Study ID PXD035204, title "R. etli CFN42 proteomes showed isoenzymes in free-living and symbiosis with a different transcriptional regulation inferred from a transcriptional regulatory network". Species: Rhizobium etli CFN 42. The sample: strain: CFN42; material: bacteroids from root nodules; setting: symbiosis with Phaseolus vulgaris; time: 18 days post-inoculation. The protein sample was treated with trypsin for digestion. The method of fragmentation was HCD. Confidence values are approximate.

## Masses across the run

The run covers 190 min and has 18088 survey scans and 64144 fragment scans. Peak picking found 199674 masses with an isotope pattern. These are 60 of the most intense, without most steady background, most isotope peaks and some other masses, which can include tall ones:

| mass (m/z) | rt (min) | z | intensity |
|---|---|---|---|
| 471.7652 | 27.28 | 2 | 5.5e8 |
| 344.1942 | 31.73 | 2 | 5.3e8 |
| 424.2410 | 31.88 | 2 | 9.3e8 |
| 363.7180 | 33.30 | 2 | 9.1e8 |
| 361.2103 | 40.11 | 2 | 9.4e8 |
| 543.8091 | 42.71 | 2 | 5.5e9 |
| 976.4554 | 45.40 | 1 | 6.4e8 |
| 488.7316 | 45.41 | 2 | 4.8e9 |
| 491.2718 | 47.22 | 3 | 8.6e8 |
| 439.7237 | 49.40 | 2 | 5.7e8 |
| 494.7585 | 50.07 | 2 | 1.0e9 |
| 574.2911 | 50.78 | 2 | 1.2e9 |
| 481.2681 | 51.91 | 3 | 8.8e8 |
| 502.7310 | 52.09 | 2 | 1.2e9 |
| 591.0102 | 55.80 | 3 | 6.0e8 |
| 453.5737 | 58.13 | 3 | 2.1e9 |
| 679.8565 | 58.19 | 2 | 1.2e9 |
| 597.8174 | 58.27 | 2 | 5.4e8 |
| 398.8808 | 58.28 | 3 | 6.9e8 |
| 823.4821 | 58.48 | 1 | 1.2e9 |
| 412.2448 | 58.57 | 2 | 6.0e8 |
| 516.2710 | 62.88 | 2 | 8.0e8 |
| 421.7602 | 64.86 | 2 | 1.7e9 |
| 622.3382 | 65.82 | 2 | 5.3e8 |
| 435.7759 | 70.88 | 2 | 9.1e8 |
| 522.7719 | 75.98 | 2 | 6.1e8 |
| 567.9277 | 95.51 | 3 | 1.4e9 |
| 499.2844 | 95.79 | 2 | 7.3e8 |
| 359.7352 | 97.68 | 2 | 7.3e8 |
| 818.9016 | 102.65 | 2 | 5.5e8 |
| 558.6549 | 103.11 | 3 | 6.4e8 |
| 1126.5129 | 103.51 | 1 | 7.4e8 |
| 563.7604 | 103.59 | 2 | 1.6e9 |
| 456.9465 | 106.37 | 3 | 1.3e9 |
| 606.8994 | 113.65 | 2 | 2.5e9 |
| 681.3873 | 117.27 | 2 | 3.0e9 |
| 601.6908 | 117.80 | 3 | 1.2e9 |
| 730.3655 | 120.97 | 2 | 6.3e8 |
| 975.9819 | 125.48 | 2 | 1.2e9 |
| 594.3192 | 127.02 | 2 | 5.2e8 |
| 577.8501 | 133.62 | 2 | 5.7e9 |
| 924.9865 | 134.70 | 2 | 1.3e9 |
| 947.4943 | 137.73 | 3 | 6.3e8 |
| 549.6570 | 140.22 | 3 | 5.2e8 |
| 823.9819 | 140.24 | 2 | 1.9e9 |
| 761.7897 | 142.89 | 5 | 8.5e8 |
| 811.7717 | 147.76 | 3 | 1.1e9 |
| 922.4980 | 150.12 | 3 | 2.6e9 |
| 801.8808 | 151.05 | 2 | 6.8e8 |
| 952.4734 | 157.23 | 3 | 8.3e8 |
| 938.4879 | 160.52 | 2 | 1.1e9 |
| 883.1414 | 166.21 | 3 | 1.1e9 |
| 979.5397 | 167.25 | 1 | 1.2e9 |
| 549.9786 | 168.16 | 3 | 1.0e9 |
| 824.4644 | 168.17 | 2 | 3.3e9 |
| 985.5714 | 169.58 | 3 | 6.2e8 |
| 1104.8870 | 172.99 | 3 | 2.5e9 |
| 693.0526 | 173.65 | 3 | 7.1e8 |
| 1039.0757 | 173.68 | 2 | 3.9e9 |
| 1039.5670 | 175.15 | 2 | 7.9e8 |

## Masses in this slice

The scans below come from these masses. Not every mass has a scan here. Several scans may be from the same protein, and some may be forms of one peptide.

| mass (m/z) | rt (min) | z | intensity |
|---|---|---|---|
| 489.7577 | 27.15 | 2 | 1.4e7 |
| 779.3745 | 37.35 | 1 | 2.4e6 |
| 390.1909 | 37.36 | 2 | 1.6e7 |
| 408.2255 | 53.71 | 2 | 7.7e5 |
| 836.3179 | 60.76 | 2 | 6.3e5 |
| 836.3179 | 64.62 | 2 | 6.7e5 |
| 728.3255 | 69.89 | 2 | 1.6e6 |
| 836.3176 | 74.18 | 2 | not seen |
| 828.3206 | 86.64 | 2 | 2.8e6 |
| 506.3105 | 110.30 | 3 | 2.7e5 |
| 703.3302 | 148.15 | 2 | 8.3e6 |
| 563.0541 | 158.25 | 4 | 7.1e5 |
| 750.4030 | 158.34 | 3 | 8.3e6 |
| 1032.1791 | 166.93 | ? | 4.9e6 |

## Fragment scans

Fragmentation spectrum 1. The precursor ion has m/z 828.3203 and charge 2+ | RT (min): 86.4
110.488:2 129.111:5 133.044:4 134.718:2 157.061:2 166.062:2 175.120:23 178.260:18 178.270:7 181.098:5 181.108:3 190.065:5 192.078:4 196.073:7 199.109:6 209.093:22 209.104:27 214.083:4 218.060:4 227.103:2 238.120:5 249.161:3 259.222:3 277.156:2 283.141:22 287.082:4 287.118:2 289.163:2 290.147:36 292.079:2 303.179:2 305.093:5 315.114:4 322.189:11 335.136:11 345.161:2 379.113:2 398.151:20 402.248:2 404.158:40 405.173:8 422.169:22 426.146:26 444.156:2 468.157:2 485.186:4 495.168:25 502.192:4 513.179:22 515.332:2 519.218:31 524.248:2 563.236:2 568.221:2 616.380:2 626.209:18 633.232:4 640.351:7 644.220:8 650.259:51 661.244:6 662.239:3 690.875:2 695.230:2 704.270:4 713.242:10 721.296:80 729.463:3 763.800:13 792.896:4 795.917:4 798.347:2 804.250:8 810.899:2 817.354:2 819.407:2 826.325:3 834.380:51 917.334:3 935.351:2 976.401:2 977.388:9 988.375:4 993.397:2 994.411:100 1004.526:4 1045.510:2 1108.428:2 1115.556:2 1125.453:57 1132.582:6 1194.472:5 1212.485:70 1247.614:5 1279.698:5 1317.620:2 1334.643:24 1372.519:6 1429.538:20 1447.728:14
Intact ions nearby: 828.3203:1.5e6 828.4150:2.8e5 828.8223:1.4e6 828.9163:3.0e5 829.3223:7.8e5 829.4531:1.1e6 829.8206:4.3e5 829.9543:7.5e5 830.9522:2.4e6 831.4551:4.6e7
Marked peaks: {"133.044": "C(cam) immonium", "175.120": "y1", "190.065": "int GC(cam)-CO", "199.109": "a2", "209.093": "b2-H2O", "218.060": "int GC(cam)", "227.103": "b2", "287.082": "int GC(cam)S-H2O", "290.147": "y2", "292.079": "int MC(cam)", "305.093": "int GC(cam)S", "315.114": "int PGC(cam)", "345.161": "int C(cam)LA", "379.113": "int C(cam)SM", "405.173": "y3", "426.146": "b4-H2O", "444.156": "b4", "502.192": "y4-NH3", "513.179": "b5-H2O", "519.218": "y4", "563.236": "y9^2+", "633.232": "y5-NH3", "644.220": "b6-H2O", "650.259": "y5", "704.270": "y6-NH3", "721.296": "y6", "763.800": "y13^2+", "804.250": "b7-H2O", "817.354": "y7-NH3", "834.380": "y7", "917.334": "b8-H2O", "935.351": "b8", "976.401": "y8-H2O", "977.388": "y8-NH3", "988.375": "b9-H2O", "994.411": "y8", "1108.428": "y9-NH3", "1125.453": "y9", "1194.472": "y10-H2O", "1212.485": "y10", "1372.519": "y11", "1429.538": "y12"}
Best hit: EPGC(cam)SMC(cam)LAMNDDR
Reliability: 0.99
Also possible: none found
From: 3-isopropylmalate dehydratase large subunit (leuC, Q2K376)

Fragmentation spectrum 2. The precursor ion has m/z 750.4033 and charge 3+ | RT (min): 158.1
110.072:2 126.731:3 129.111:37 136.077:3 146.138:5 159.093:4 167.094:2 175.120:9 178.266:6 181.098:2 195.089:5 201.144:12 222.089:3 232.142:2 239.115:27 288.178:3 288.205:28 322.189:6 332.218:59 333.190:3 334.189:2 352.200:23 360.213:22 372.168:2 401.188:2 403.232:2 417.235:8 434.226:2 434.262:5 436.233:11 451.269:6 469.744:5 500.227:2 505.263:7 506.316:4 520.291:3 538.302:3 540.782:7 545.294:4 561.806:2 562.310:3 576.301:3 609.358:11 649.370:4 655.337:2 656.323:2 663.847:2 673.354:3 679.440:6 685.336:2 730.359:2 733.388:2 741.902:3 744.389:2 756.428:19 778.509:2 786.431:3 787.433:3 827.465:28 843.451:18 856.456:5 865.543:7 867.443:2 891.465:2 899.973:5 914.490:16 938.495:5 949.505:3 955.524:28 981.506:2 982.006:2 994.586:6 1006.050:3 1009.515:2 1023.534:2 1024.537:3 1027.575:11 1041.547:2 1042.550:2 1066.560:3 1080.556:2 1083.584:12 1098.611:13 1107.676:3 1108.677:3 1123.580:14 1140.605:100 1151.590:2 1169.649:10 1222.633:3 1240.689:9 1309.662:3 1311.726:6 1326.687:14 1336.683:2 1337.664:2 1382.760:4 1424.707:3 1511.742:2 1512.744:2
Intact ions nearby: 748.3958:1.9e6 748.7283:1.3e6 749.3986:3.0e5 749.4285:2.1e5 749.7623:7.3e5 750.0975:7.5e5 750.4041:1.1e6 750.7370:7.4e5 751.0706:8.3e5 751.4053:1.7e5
Marked peaks: {"110.072": "H immonium", "175.120": "y1", "239.115": "b2", "288.205": "y2", "334.189": "b3-H2O", "352.200": "b3", "401.188": "int PTMA", "403.232": "y3", "434.226": "b8^2+", "451.269": "b4", "469.744": "b9^2+", "505.263": "b10^2+", "520.291": "b5-H2O", "538.302": "b5", "540.782": "b11^2+", "576.301": "b12^2+", "649.370": "y5", "786.431": "y6", "843.451": "y7", "856.456": "y17^2+", "867.443": "b8", "891.465": "y18-NH3^2+", "899.973": "y18^2+", "914.490": "y8", "949.505": "y19^2+", "981.506": "b20^2+", "982.006": "b20^2+ M+1", "1006.050": "y20^2+", "1009.515": "b10", "1027.575": "y9", "1080.556": "b11", "1098.611": "y10", "1151.590": "b12", "1169.649": "y11", "1222.633": "b13", "1240.689": "y12", "1311.726": "y13", "1382.760": "y14"}
Best hit: THLVSPTMAAAAAIAGHFVDIR
Reliability: 0.99
Also possible: none found
From: 3-isopropylmalate dehydratase large subunit (leuC, Q2K376)

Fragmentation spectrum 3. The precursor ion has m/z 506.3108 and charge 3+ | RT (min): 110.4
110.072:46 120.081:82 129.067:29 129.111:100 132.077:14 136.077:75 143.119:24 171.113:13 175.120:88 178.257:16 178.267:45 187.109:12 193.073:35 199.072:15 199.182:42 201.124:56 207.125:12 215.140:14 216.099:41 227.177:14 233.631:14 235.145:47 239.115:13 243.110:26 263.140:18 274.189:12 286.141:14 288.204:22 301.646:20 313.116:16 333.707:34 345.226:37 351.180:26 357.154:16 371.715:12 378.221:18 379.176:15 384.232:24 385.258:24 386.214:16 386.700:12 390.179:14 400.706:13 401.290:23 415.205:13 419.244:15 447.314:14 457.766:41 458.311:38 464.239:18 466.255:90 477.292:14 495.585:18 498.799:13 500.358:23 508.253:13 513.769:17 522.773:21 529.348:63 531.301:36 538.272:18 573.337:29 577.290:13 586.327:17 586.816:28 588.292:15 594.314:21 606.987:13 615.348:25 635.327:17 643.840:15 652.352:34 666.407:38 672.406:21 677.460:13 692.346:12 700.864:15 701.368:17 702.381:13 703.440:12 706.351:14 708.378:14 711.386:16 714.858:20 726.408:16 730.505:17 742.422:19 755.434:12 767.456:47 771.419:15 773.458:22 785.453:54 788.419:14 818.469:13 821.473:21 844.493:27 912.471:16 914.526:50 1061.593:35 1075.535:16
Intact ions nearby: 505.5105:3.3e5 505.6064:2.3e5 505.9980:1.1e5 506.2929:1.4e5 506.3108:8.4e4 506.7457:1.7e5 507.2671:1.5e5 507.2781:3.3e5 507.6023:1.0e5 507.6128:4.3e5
Marked peaks: no ion series assigned
Best hit: unassigned
Some peaks fit a peptide that may have been co-isolated: TNNQFFTHALGLR (3+), giving y1 175.120, b2 216.099, y2 288.204, y3 345.226, y4 458.311, y5 529.348, y6 666.407, y7 767.456, y8 914.526, y9 1061.593

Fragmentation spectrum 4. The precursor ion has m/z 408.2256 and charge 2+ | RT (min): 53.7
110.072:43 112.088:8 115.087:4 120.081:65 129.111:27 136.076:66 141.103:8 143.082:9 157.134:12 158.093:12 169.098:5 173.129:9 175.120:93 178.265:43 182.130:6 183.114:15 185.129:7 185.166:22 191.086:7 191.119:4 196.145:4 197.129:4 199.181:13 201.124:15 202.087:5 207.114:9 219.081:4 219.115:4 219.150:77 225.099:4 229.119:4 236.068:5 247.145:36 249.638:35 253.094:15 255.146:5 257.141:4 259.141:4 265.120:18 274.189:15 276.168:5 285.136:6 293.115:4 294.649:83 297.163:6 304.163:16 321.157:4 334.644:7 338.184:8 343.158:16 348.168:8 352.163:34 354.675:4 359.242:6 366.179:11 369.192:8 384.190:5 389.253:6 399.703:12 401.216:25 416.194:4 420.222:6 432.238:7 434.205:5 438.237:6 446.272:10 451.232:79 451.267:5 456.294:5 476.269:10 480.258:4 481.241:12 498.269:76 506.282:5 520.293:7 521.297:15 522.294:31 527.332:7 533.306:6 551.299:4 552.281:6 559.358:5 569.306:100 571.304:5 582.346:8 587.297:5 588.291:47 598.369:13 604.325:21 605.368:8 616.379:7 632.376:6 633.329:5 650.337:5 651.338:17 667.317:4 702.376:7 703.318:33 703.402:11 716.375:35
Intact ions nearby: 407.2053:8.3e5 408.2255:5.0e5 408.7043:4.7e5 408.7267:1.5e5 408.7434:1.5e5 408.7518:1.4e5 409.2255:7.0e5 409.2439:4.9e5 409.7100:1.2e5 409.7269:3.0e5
Marked peaks: {"112.088": "R-NH3 immonium", "120.081": "F immonium", "158.093": "y1-NH3", "175.120": "y1", "219.150": "a2", "247.145": "b2", "249.638": "y4^2+", "304.163": "y2", "384.190": "y3-NH3", "401.216": "y3", "480.258": "y4-H2O", "481.241": "y4-NH3", "498.269": "y4", "551.299": "y5-H2O", "552.281": "y5-NH3", "569.306": "y5", "716.375": "y6"}
Best hit: VFAPPER
Reliability: 0.99
Also possible: none found
From: Protein FixA (RHE_PD00224, Q8KIN8)

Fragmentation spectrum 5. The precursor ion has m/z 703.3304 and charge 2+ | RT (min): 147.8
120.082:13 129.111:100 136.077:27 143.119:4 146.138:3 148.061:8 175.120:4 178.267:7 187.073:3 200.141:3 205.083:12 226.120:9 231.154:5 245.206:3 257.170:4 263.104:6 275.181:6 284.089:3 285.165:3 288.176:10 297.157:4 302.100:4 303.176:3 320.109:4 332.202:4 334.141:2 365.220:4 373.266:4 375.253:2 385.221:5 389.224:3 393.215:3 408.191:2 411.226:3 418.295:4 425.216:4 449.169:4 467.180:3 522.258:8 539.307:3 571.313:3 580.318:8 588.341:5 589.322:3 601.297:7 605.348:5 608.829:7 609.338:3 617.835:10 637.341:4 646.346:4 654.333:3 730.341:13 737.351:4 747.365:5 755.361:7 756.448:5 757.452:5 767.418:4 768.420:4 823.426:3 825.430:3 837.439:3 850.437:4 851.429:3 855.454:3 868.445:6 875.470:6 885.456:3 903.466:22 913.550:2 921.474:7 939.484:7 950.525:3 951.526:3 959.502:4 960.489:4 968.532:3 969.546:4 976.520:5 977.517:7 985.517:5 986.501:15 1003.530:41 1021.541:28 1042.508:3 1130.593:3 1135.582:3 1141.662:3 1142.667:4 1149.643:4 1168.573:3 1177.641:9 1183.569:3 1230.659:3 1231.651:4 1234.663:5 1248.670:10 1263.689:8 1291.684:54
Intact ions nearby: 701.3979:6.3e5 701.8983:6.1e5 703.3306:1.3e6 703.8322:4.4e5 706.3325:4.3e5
Marked peaks: {"120.082": "F immonium", "148.061": "y1", "187.073": "y2-H2O", "205.083": "y2", "226.120": "b2", "297.157": "b3", "302.100": "y3-H2O", "320.109": "y3", "393.215": "b4-NH3", "449.169": "y4-H2O", "467.180": "y4", "522.258": "b5-NH3", "737.351": "b7-H2O", "755.361": "b7", "850.437": "b8-H2O", "868.445": "b8", "921.474": "b9-H2O", "939.484": "b9", "1183.569": "b11-H2O"}
Best hit: QPALESELAFDGE
Reliability: 0.99
Also possible: none found
From: Protein FixA (RHE_PD00224, Q8KIN8)

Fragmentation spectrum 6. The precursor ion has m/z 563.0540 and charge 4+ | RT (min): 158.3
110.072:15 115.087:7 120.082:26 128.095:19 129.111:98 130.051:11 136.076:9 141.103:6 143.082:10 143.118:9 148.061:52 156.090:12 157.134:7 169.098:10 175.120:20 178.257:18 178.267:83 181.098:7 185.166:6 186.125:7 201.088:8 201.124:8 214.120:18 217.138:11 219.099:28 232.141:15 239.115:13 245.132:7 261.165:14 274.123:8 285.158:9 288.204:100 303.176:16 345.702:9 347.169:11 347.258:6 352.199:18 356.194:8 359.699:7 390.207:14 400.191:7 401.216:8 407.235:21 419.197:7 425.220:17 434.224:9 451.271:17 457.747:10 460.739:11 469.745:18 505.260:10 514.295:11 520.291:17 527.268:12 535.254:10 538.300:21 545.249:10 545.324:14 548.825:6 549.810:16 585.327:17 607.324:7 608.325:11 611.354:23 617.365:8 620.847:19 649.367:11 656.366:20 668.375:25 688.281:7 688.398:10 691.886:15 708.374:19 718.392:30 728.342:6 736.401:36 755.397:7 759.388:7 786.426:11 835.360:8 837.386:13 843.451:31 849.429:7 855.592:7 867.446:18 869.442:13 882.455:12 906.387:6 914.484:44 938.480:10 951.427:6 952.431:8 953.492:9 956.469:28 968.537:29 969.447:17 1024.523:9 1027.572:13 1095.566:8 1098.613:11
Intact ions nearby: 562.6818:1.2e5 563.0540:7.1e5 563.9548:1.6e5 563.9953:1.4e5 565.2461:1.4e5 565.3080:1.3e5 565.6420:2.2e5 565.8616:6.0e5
Same neutral mass as scan 2, in a different charge state and at about the same time. Recurring here: scan 2's y1, y2, y5, y6, y7, y8, y9 and y10.
Marked peaks: {"110.072": "H immonium", "115.087": "int AA-CO", "120.082": "F immonium", "143.082": "int AA", "175.120": "y1", "214.120": "int AAA", "239.115": "b2", "274.123": "int MAA", "285.158": "int AAAA", "288.204": "y2", "352.199": "b3", "359.699": "b7-H2O^2+", "425.220": "b8-H2O^2+", "434.224": "b8^2+", "451.271": "b4", "457.747": "y8^2+", "460.739": "b9-H2O^2+", "469.745": "b9^2+", "505.260": "b10^2+", "514.295": "y9^2+", "520.291": "b5-H2O", "538.300": "b5", "549.810": "y10^2+", "585.327": "y11^2+", "620.847": "y12^2+", "649.367": "y5", "656.366": "y13^2+", "691.886": "y14^2+", "718.392": "b7-H2O", "736.401": "b7", "786.426": "y6", "843.451": "y7", "849.429": "b8-H2O", "867.446": "b8", "914.484": "y8", "938.480": "b9", "1027.572": "y9", "1098.613": "y10"}
Best hit: THLVSPTMAAAAAIAGHFVDIR
Reliability: 0.99
Also possible: none found
From: 3-isopropylmalate dehydratase large subunit (leuC, Q2K376)

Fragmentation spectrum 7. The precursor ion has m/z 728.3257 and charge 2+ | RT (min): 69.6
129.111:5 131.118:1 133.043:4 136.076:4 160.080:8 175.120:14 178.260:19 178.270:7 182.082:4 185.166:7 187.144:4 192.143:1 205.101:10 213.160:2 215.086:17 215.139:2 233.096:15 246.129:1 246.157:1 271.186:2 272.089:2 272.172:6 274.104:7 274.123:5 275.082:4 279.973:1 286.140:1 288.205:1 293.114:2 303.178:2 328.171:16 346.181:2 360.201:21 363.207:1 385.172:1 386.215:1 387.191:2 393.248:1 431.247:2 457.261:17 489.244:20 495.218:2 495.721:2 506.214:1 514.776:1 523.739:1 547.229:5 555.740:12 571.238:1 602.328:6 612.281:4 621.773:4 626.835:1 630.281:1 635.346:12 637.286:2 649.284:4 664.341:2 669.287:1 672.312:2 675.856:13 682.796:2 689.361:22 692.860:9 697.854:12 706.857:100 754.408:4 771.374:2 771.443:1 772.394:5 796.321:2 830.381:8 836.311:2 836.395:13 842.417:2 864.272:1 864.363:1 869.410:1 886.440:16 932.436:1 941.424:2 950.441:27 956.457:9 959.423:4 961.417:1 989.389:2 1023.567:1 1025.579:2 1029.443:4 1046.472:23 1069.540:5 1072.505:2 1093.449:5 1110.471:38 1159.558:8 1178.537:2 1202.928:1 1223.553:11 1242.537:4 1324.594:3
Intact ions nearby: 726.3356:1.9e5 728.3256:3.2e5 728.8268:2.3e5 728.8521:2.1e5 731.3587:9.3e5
Marked peaks: {"133.043": "C(cam) immonium", "175.120": "y1", "205.101": "a2", "215.086": "b2-H2O", "233.096": "b2", "246.157": "y2", "303.178": "y3", "328.171": "b3-H2O", "346.181": "b3", "360.201": "y4", "387.191": "int SIEG", "489.244": "y5", "506.214": "b4", "523.739": "y10-CH4SO^2+", "547.229": "y10-NH3^2+", "555.740": "y10^2+", "602.328": "y6", "612.281": "y11^2+", "689.361": "y7", "772.394": "y8-CH4SO", "836.311": "b7-H2O", "836.395": "y8", "886.440": "y9-CH4SO", "932.436": "y9-H2O", "950.441": "y9", "1046.472": "y10-CH4SO", "1093.449": "y10-NH3", "1110.471": "y10", "1159.558": "y11-CH4SO", "1223.553": "y11", "1324.594": "y12"}
Best hit: MTIC(cam)NM(ox)SIEGGAR
Reliability: 0.99
Also possible: none found
From: 3-isopropylmalate dehydratase large subunit (leuC, Q2K376)

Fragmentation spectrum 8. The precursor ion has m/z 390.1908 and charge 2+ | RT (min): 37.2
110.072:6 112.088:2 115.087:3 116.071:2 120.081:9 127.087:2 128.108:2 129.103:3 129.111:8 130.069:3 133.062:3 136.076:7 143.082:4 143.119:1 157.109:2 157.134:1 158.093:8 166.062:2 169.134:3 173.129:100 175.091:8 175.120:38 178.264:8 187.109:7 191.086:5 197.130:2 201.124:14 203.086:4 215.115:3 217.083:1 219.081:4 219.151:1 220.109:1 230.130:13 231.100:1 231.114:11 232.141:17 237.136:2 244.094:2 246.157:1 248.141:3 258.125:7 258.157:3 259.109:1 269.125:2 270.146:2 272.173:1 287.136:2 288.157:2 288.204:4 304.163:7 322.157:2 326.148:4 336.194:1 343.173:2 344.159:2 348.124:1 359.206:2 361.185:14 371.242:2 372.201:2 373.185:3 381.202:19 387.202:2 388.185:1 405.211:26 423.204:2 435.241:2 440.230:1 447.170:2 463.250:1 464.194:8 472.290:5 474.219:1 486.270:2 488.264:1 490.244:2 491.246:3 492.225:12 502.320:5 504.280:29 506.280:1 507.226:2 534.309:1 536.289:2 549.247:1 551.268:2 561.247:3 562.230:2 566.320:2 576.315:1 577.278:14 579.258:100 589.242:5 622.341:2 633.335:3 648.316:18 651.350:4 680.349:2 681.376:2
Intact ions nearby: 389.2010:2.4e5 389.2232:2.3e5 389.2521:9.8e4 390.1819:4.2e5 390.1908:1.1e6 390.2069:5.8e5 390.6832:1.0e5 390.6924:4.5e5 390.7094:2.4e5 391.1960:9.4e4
Marked peaks: {"112.088": "R-NH3 immonium", "157.109": "y1-H2O", "158.093": "y1-NH3", "173.129": "a2", "175.120": "y1", "191.086": "int SM-CO", "201.124": "b2", "215.115": "y2-NH3", "219.081": "int SM", "232.141": "y2", "270.146": "b3-H2O", "288.157": "b3", "343.173": "y3-H2O", "344.159": "y3-NH3", "348.124": "int SME", "361.185": "y3", "474.219": "y4-H2O", "492.225": "y4", "561.247": "y5-H2O", "562.230": "y5-NH3", "579.258": "y5"}
Best hit: SLSMEGR
Reliability: 0.98
Also possible: none found
From: 3-isopropylmalate dehydratase large subunit (leuC, Q2K376)

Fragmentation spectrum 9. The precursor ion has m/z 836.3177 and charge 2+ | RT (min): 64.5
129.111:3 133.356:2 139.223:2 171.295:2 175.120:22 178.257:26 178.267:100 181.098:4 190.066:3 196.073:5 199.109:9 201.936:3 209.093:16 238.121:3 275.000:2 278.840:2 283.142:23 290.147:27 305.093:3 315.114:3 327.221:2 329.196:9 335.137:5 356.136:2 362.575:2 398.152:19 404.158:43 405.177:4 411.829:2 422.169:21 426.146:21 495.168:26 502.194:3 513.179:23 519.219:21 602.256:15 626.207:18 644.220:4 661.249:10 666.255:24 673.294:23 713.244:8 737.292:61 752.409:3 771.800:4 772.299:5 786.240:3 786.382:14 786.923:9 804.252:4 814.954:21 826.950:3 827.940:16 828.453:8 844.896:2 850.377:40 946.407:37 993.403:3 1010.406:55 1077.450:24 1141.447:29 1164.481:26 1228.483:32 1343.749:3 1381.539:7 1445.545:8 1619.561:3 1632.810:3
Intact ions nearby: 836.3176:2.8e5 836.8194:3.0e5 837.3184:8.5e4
Against scan 1, the neutral mass is about 15.99 Da heavier. Recurring here: scan 1's y1, y2, y3 and y4. Shifted by that mass: scan 1's y5 to 666.255, y6 to 737.292, y7 to 850.377, y8 to 1010.406, y9 to 1141.447.
Marked peaks: {"175.120": "y1", "199.109": "a2", "209.093": "b2-H2O", "290.147": "y2", "305.093": "int GC(cam)S", "315.114": "int PGC(cam)", "405.177": "y3", "426.146": "b4-H2O", "502.194": "y4-NH3", "513.179": "b5-H2O", "519.219": "y4", "602.256": "y5-CH4SO", "644.220": "b6-H2O", "666.255": "y5", "673.294": "y6-CH4SO", "737.292": "y6", "771.800": "y13^2+", "772.299": "y13^2+ M+1", "786.382": "y7-CH4SO", "804.252": "b7-H2O", "850.377": "y7", "946.407": "y8-CH4SO", "1010.406": "y8", "1077.450": "y9-CH4SO", "1141.447": "y9", "1164.481": "y10-CH4SO", "1228.483": "y10", "1381.539": "y12-CH4SO", "1445.545": "y12"}
Best hit: EPGC(cam)SMC(cam)LAM(ox)NDDR
Reliability: 0.99
Also possible: none found
From: 3-isopropylmalate dehydratase large subunit (leuC, Q2K376)

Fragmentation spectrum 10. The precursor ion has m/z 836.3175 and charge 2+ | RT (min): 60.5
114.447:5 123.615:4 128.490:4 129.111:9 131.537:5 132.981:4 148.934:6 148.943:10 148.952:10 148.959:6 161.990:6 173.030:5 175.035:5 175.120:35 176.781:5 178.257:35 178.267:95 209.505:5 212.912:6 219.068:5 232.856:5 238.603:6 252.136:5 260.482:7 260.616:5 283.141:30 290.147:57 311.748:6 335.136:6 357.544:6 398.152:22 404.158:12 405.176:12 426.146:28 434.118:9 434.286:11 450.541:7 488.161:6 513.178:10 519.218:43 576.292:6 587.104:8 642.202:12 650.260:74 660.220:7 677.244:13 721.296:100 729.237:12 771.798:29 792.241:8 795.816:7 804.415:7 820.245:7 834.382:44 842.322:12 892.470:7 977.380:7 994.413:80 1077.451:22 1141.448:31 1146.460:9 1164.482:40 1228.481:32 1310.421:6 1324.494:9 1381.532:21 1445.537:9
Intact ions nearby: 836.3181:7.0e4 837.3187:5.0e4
Same precursor as scan 9, but 4 min earlier. A modification may sit on another residue here, which would move the fragments between the two sites. Recurring here: that scan's y1, y2, y3, y4, y9, y10, y12 and y13^2+.
Marked peaks: {"175.120": "y1", "290.147": "y2", "405.176": "y3", "426.146": "b4-H2O", "513.178": "b5-H2O", "519.218": "y4", "650.260": "y5", "660.220": "b6-H2O", "721.296": "y6", "771.798": "y13^2+", "820.245": "b7-H2O", "834.382": "y7", "977.380": "y8-NH3", "994.413": "y8", "1077.451": "y9-CH4SO", "1141.448": "y9", "1164.482": "y10-CH4SO", "1228.481": "y10", "1381.532": "y12-CH4SO", "1445.537": "y12"}
Best hit: EPGC(cam)SM(ox)C(cam)LAMNDDR
Reliability: 0.99
Also possible: none found
From: 3-isopropylmalate dehydratase large subunit (leuC, Q2K376)

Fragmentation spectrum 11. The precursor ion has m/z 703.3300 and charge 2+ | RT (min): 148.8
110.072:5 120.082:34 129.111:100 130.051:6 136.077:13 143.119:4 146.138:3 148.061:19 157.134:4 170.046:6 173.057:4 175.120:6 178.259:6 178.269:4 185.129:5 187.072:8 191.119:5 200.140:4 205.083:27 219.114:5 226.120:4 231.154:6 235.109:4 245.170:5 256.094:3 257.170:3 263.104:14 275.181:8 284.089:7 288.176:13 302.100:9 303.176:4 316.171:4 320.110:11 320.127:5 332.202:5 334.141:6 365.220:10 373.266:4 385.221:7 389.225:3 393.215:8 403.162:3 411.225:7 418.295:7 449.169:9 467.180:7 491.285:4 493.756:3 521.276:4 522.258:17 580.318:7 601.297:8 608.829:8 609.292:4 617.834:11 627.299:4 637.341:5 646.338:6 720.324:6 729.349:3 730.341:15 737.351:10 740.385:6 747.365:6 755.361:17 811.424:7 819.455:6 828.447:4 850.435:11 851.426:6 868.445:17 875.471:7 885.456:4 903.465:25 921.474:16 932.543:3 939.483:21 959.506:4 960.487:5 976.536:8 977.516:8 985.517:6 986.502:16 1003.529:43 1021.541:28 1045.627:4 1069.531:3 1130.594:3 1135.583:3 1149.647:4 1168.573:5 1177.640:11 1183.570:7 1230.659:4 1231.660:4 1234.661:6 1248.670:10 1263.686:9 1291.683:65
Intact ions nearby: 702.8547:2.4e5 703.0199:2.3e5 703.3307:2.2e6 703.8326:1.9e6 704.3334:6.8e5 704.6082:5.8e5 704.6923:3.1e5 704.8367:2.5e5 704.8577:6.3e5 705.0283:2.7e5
Same precursor as scan 5. Recurring here: scan 5's b2, b7, b8, b9, y1, y2, y3 and y4.
Marked peaks: {"120.082": "F immonium", "130.051": "y1-H2O", "148.061": "y1", "187.072": "y2-H2O", "205.083": "y2", "226.120": "b2", "302.100": "y3-H2O", "320.110": "y3", "320.127": "int FDG", "334.141": "int AFD", "393.215": "b4-NH3", "411.225": "int PALE", "449.169": "y4-H2O", "467.180": "y4", "521.276": "b5-H2O", "522.258": "b5-NH3", "609.292": "b6-NH3", "627.299": "int PALESE", "737.351": "b7-H2O", "755.361": "b7", "850.435": "b8-H2O", "851.426": "b8-NH3", "868.445": "b8", "921.474": "b9-H2O", "939.483": "b9", "1069.531": "b10-NH3", "1183.570": "b11-H2O"}
Best hit: QPALESELAFDGE
Reliability: 0.99
Also possible: none found
From: Protein FixA (RHE_PD00224, Q8KIN8)

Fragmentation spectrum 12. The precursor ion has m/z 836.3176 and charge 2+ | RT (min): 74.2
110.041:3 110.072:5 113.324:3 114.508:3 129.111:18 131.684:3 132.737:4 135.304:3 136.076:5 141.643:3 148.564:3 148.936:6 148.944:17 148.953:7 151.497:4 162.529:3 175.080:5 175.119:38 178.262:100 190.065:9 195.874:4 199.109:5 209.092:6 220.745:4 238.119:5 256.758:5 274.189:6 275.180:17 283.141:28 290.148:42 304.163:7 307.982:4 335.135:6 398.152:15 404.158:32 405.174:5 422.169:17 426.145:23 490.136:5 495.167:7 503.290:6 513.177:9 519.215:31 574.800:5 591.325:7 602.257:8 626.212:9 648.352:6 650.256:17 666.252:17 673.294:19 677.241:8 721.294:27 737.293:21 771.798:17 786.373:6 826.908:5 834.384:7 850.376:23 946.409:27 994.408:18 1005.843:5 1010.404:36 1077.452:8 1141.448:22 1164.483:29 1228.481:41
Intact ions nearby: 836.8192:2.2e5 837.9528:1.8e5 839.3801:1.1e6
Same precursor as scan 9, but 10 min later. Recurring here: that scan's y4, y5, y6, y7, y8, y9, y10 and y13^2+.
Marked peaks: {"175.119": "y1", "199.109": "a2", "209.092": "b2-H2O", "290.148": "y2", "405.174": "y3", "426.145": "b4-H2O", "513.177": "b5-H2O", "519.215": "y4", "602.257": "y5-CH4SO", "666.252": "y5", "673.294": "y6-CH4SO", "737.293": "y6", "771.798": "y13^2+", "786.373": "y7-CH4SO", "850.376": "y7", "946.409": "y8-CH4SO", "1010.404": "y8", "1077.452": "y9-CH4SO", "1141.448": "y9", "1164.483": "y10-CH4SO", "1228.481": "y10"}
Best hit: EPGC(cam)SMC(cam)LAM(ox)NDDR
Reliability: 0.95
Also possible: EPGC(cam)SM(ox)C(cam)LAMNDDR, 0.05
Too few site-determining ions to place the modification firmly.
From: 3-isopropylmalate dehydratase large subunit (leuC, Q2K376)

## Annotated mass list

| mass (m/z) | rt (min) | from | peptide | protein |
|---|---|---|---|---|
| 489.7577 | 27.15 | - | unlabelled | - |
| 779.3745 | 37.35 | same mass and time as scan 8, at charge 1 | SLSMEGR | leuC |
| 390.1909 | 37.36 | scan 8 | SLSMEGR | leuC |
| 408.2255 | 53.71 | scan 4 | VFAPPER | Protein FixA (Q8KIN8) |
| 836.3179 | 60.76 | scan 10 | EPGC(cam)SM(ox)C(cam)LAMNDDR | leuC |
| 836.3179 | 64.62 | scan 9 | EPGC(cam)SMC(cam)LAM(ox)NDDR | leuC |
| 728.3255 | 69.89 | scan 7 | MTIC(cam)NM(ox)SIEGGAR | leuC |
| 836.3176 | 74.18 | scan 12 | EPGC(cam)SMC(cam)LAM(ox)NDDR (site uncertain) | leuC |
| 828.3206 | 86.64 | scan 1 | EPGC(cam)SMC(cam)LAMNDDR | leuC |
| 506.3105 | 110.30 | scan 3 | unlabelled | - |
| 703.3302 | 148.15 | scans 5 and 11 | QPALESELAFDGE | Protein FixA (Q8KIN8) |
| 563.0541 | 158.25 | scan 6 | THLVSPTMAAAAAIAGHFVDIR | leuC |
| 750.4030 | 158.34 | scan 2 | THLVSPTMAAAAAIAGHFVDIR | leuC |
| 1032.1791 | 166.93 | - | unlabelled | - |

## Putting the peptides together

- Scans 1, 2, 6, 7, 8, 9, 10 and 12: 4 peptides of 3-isopropylmalate dehydratase large subunit (leuC, Q2K376). These scans cover residues 213-232, 407-420 and 445-466 of its 469 residues.
- Scans 4, 5 and 11: 2 peptides of Protein FixA (RHE_PD00224, Q8KIN8). These scans cover residues 235-241 and 270-282 of its 282 residues.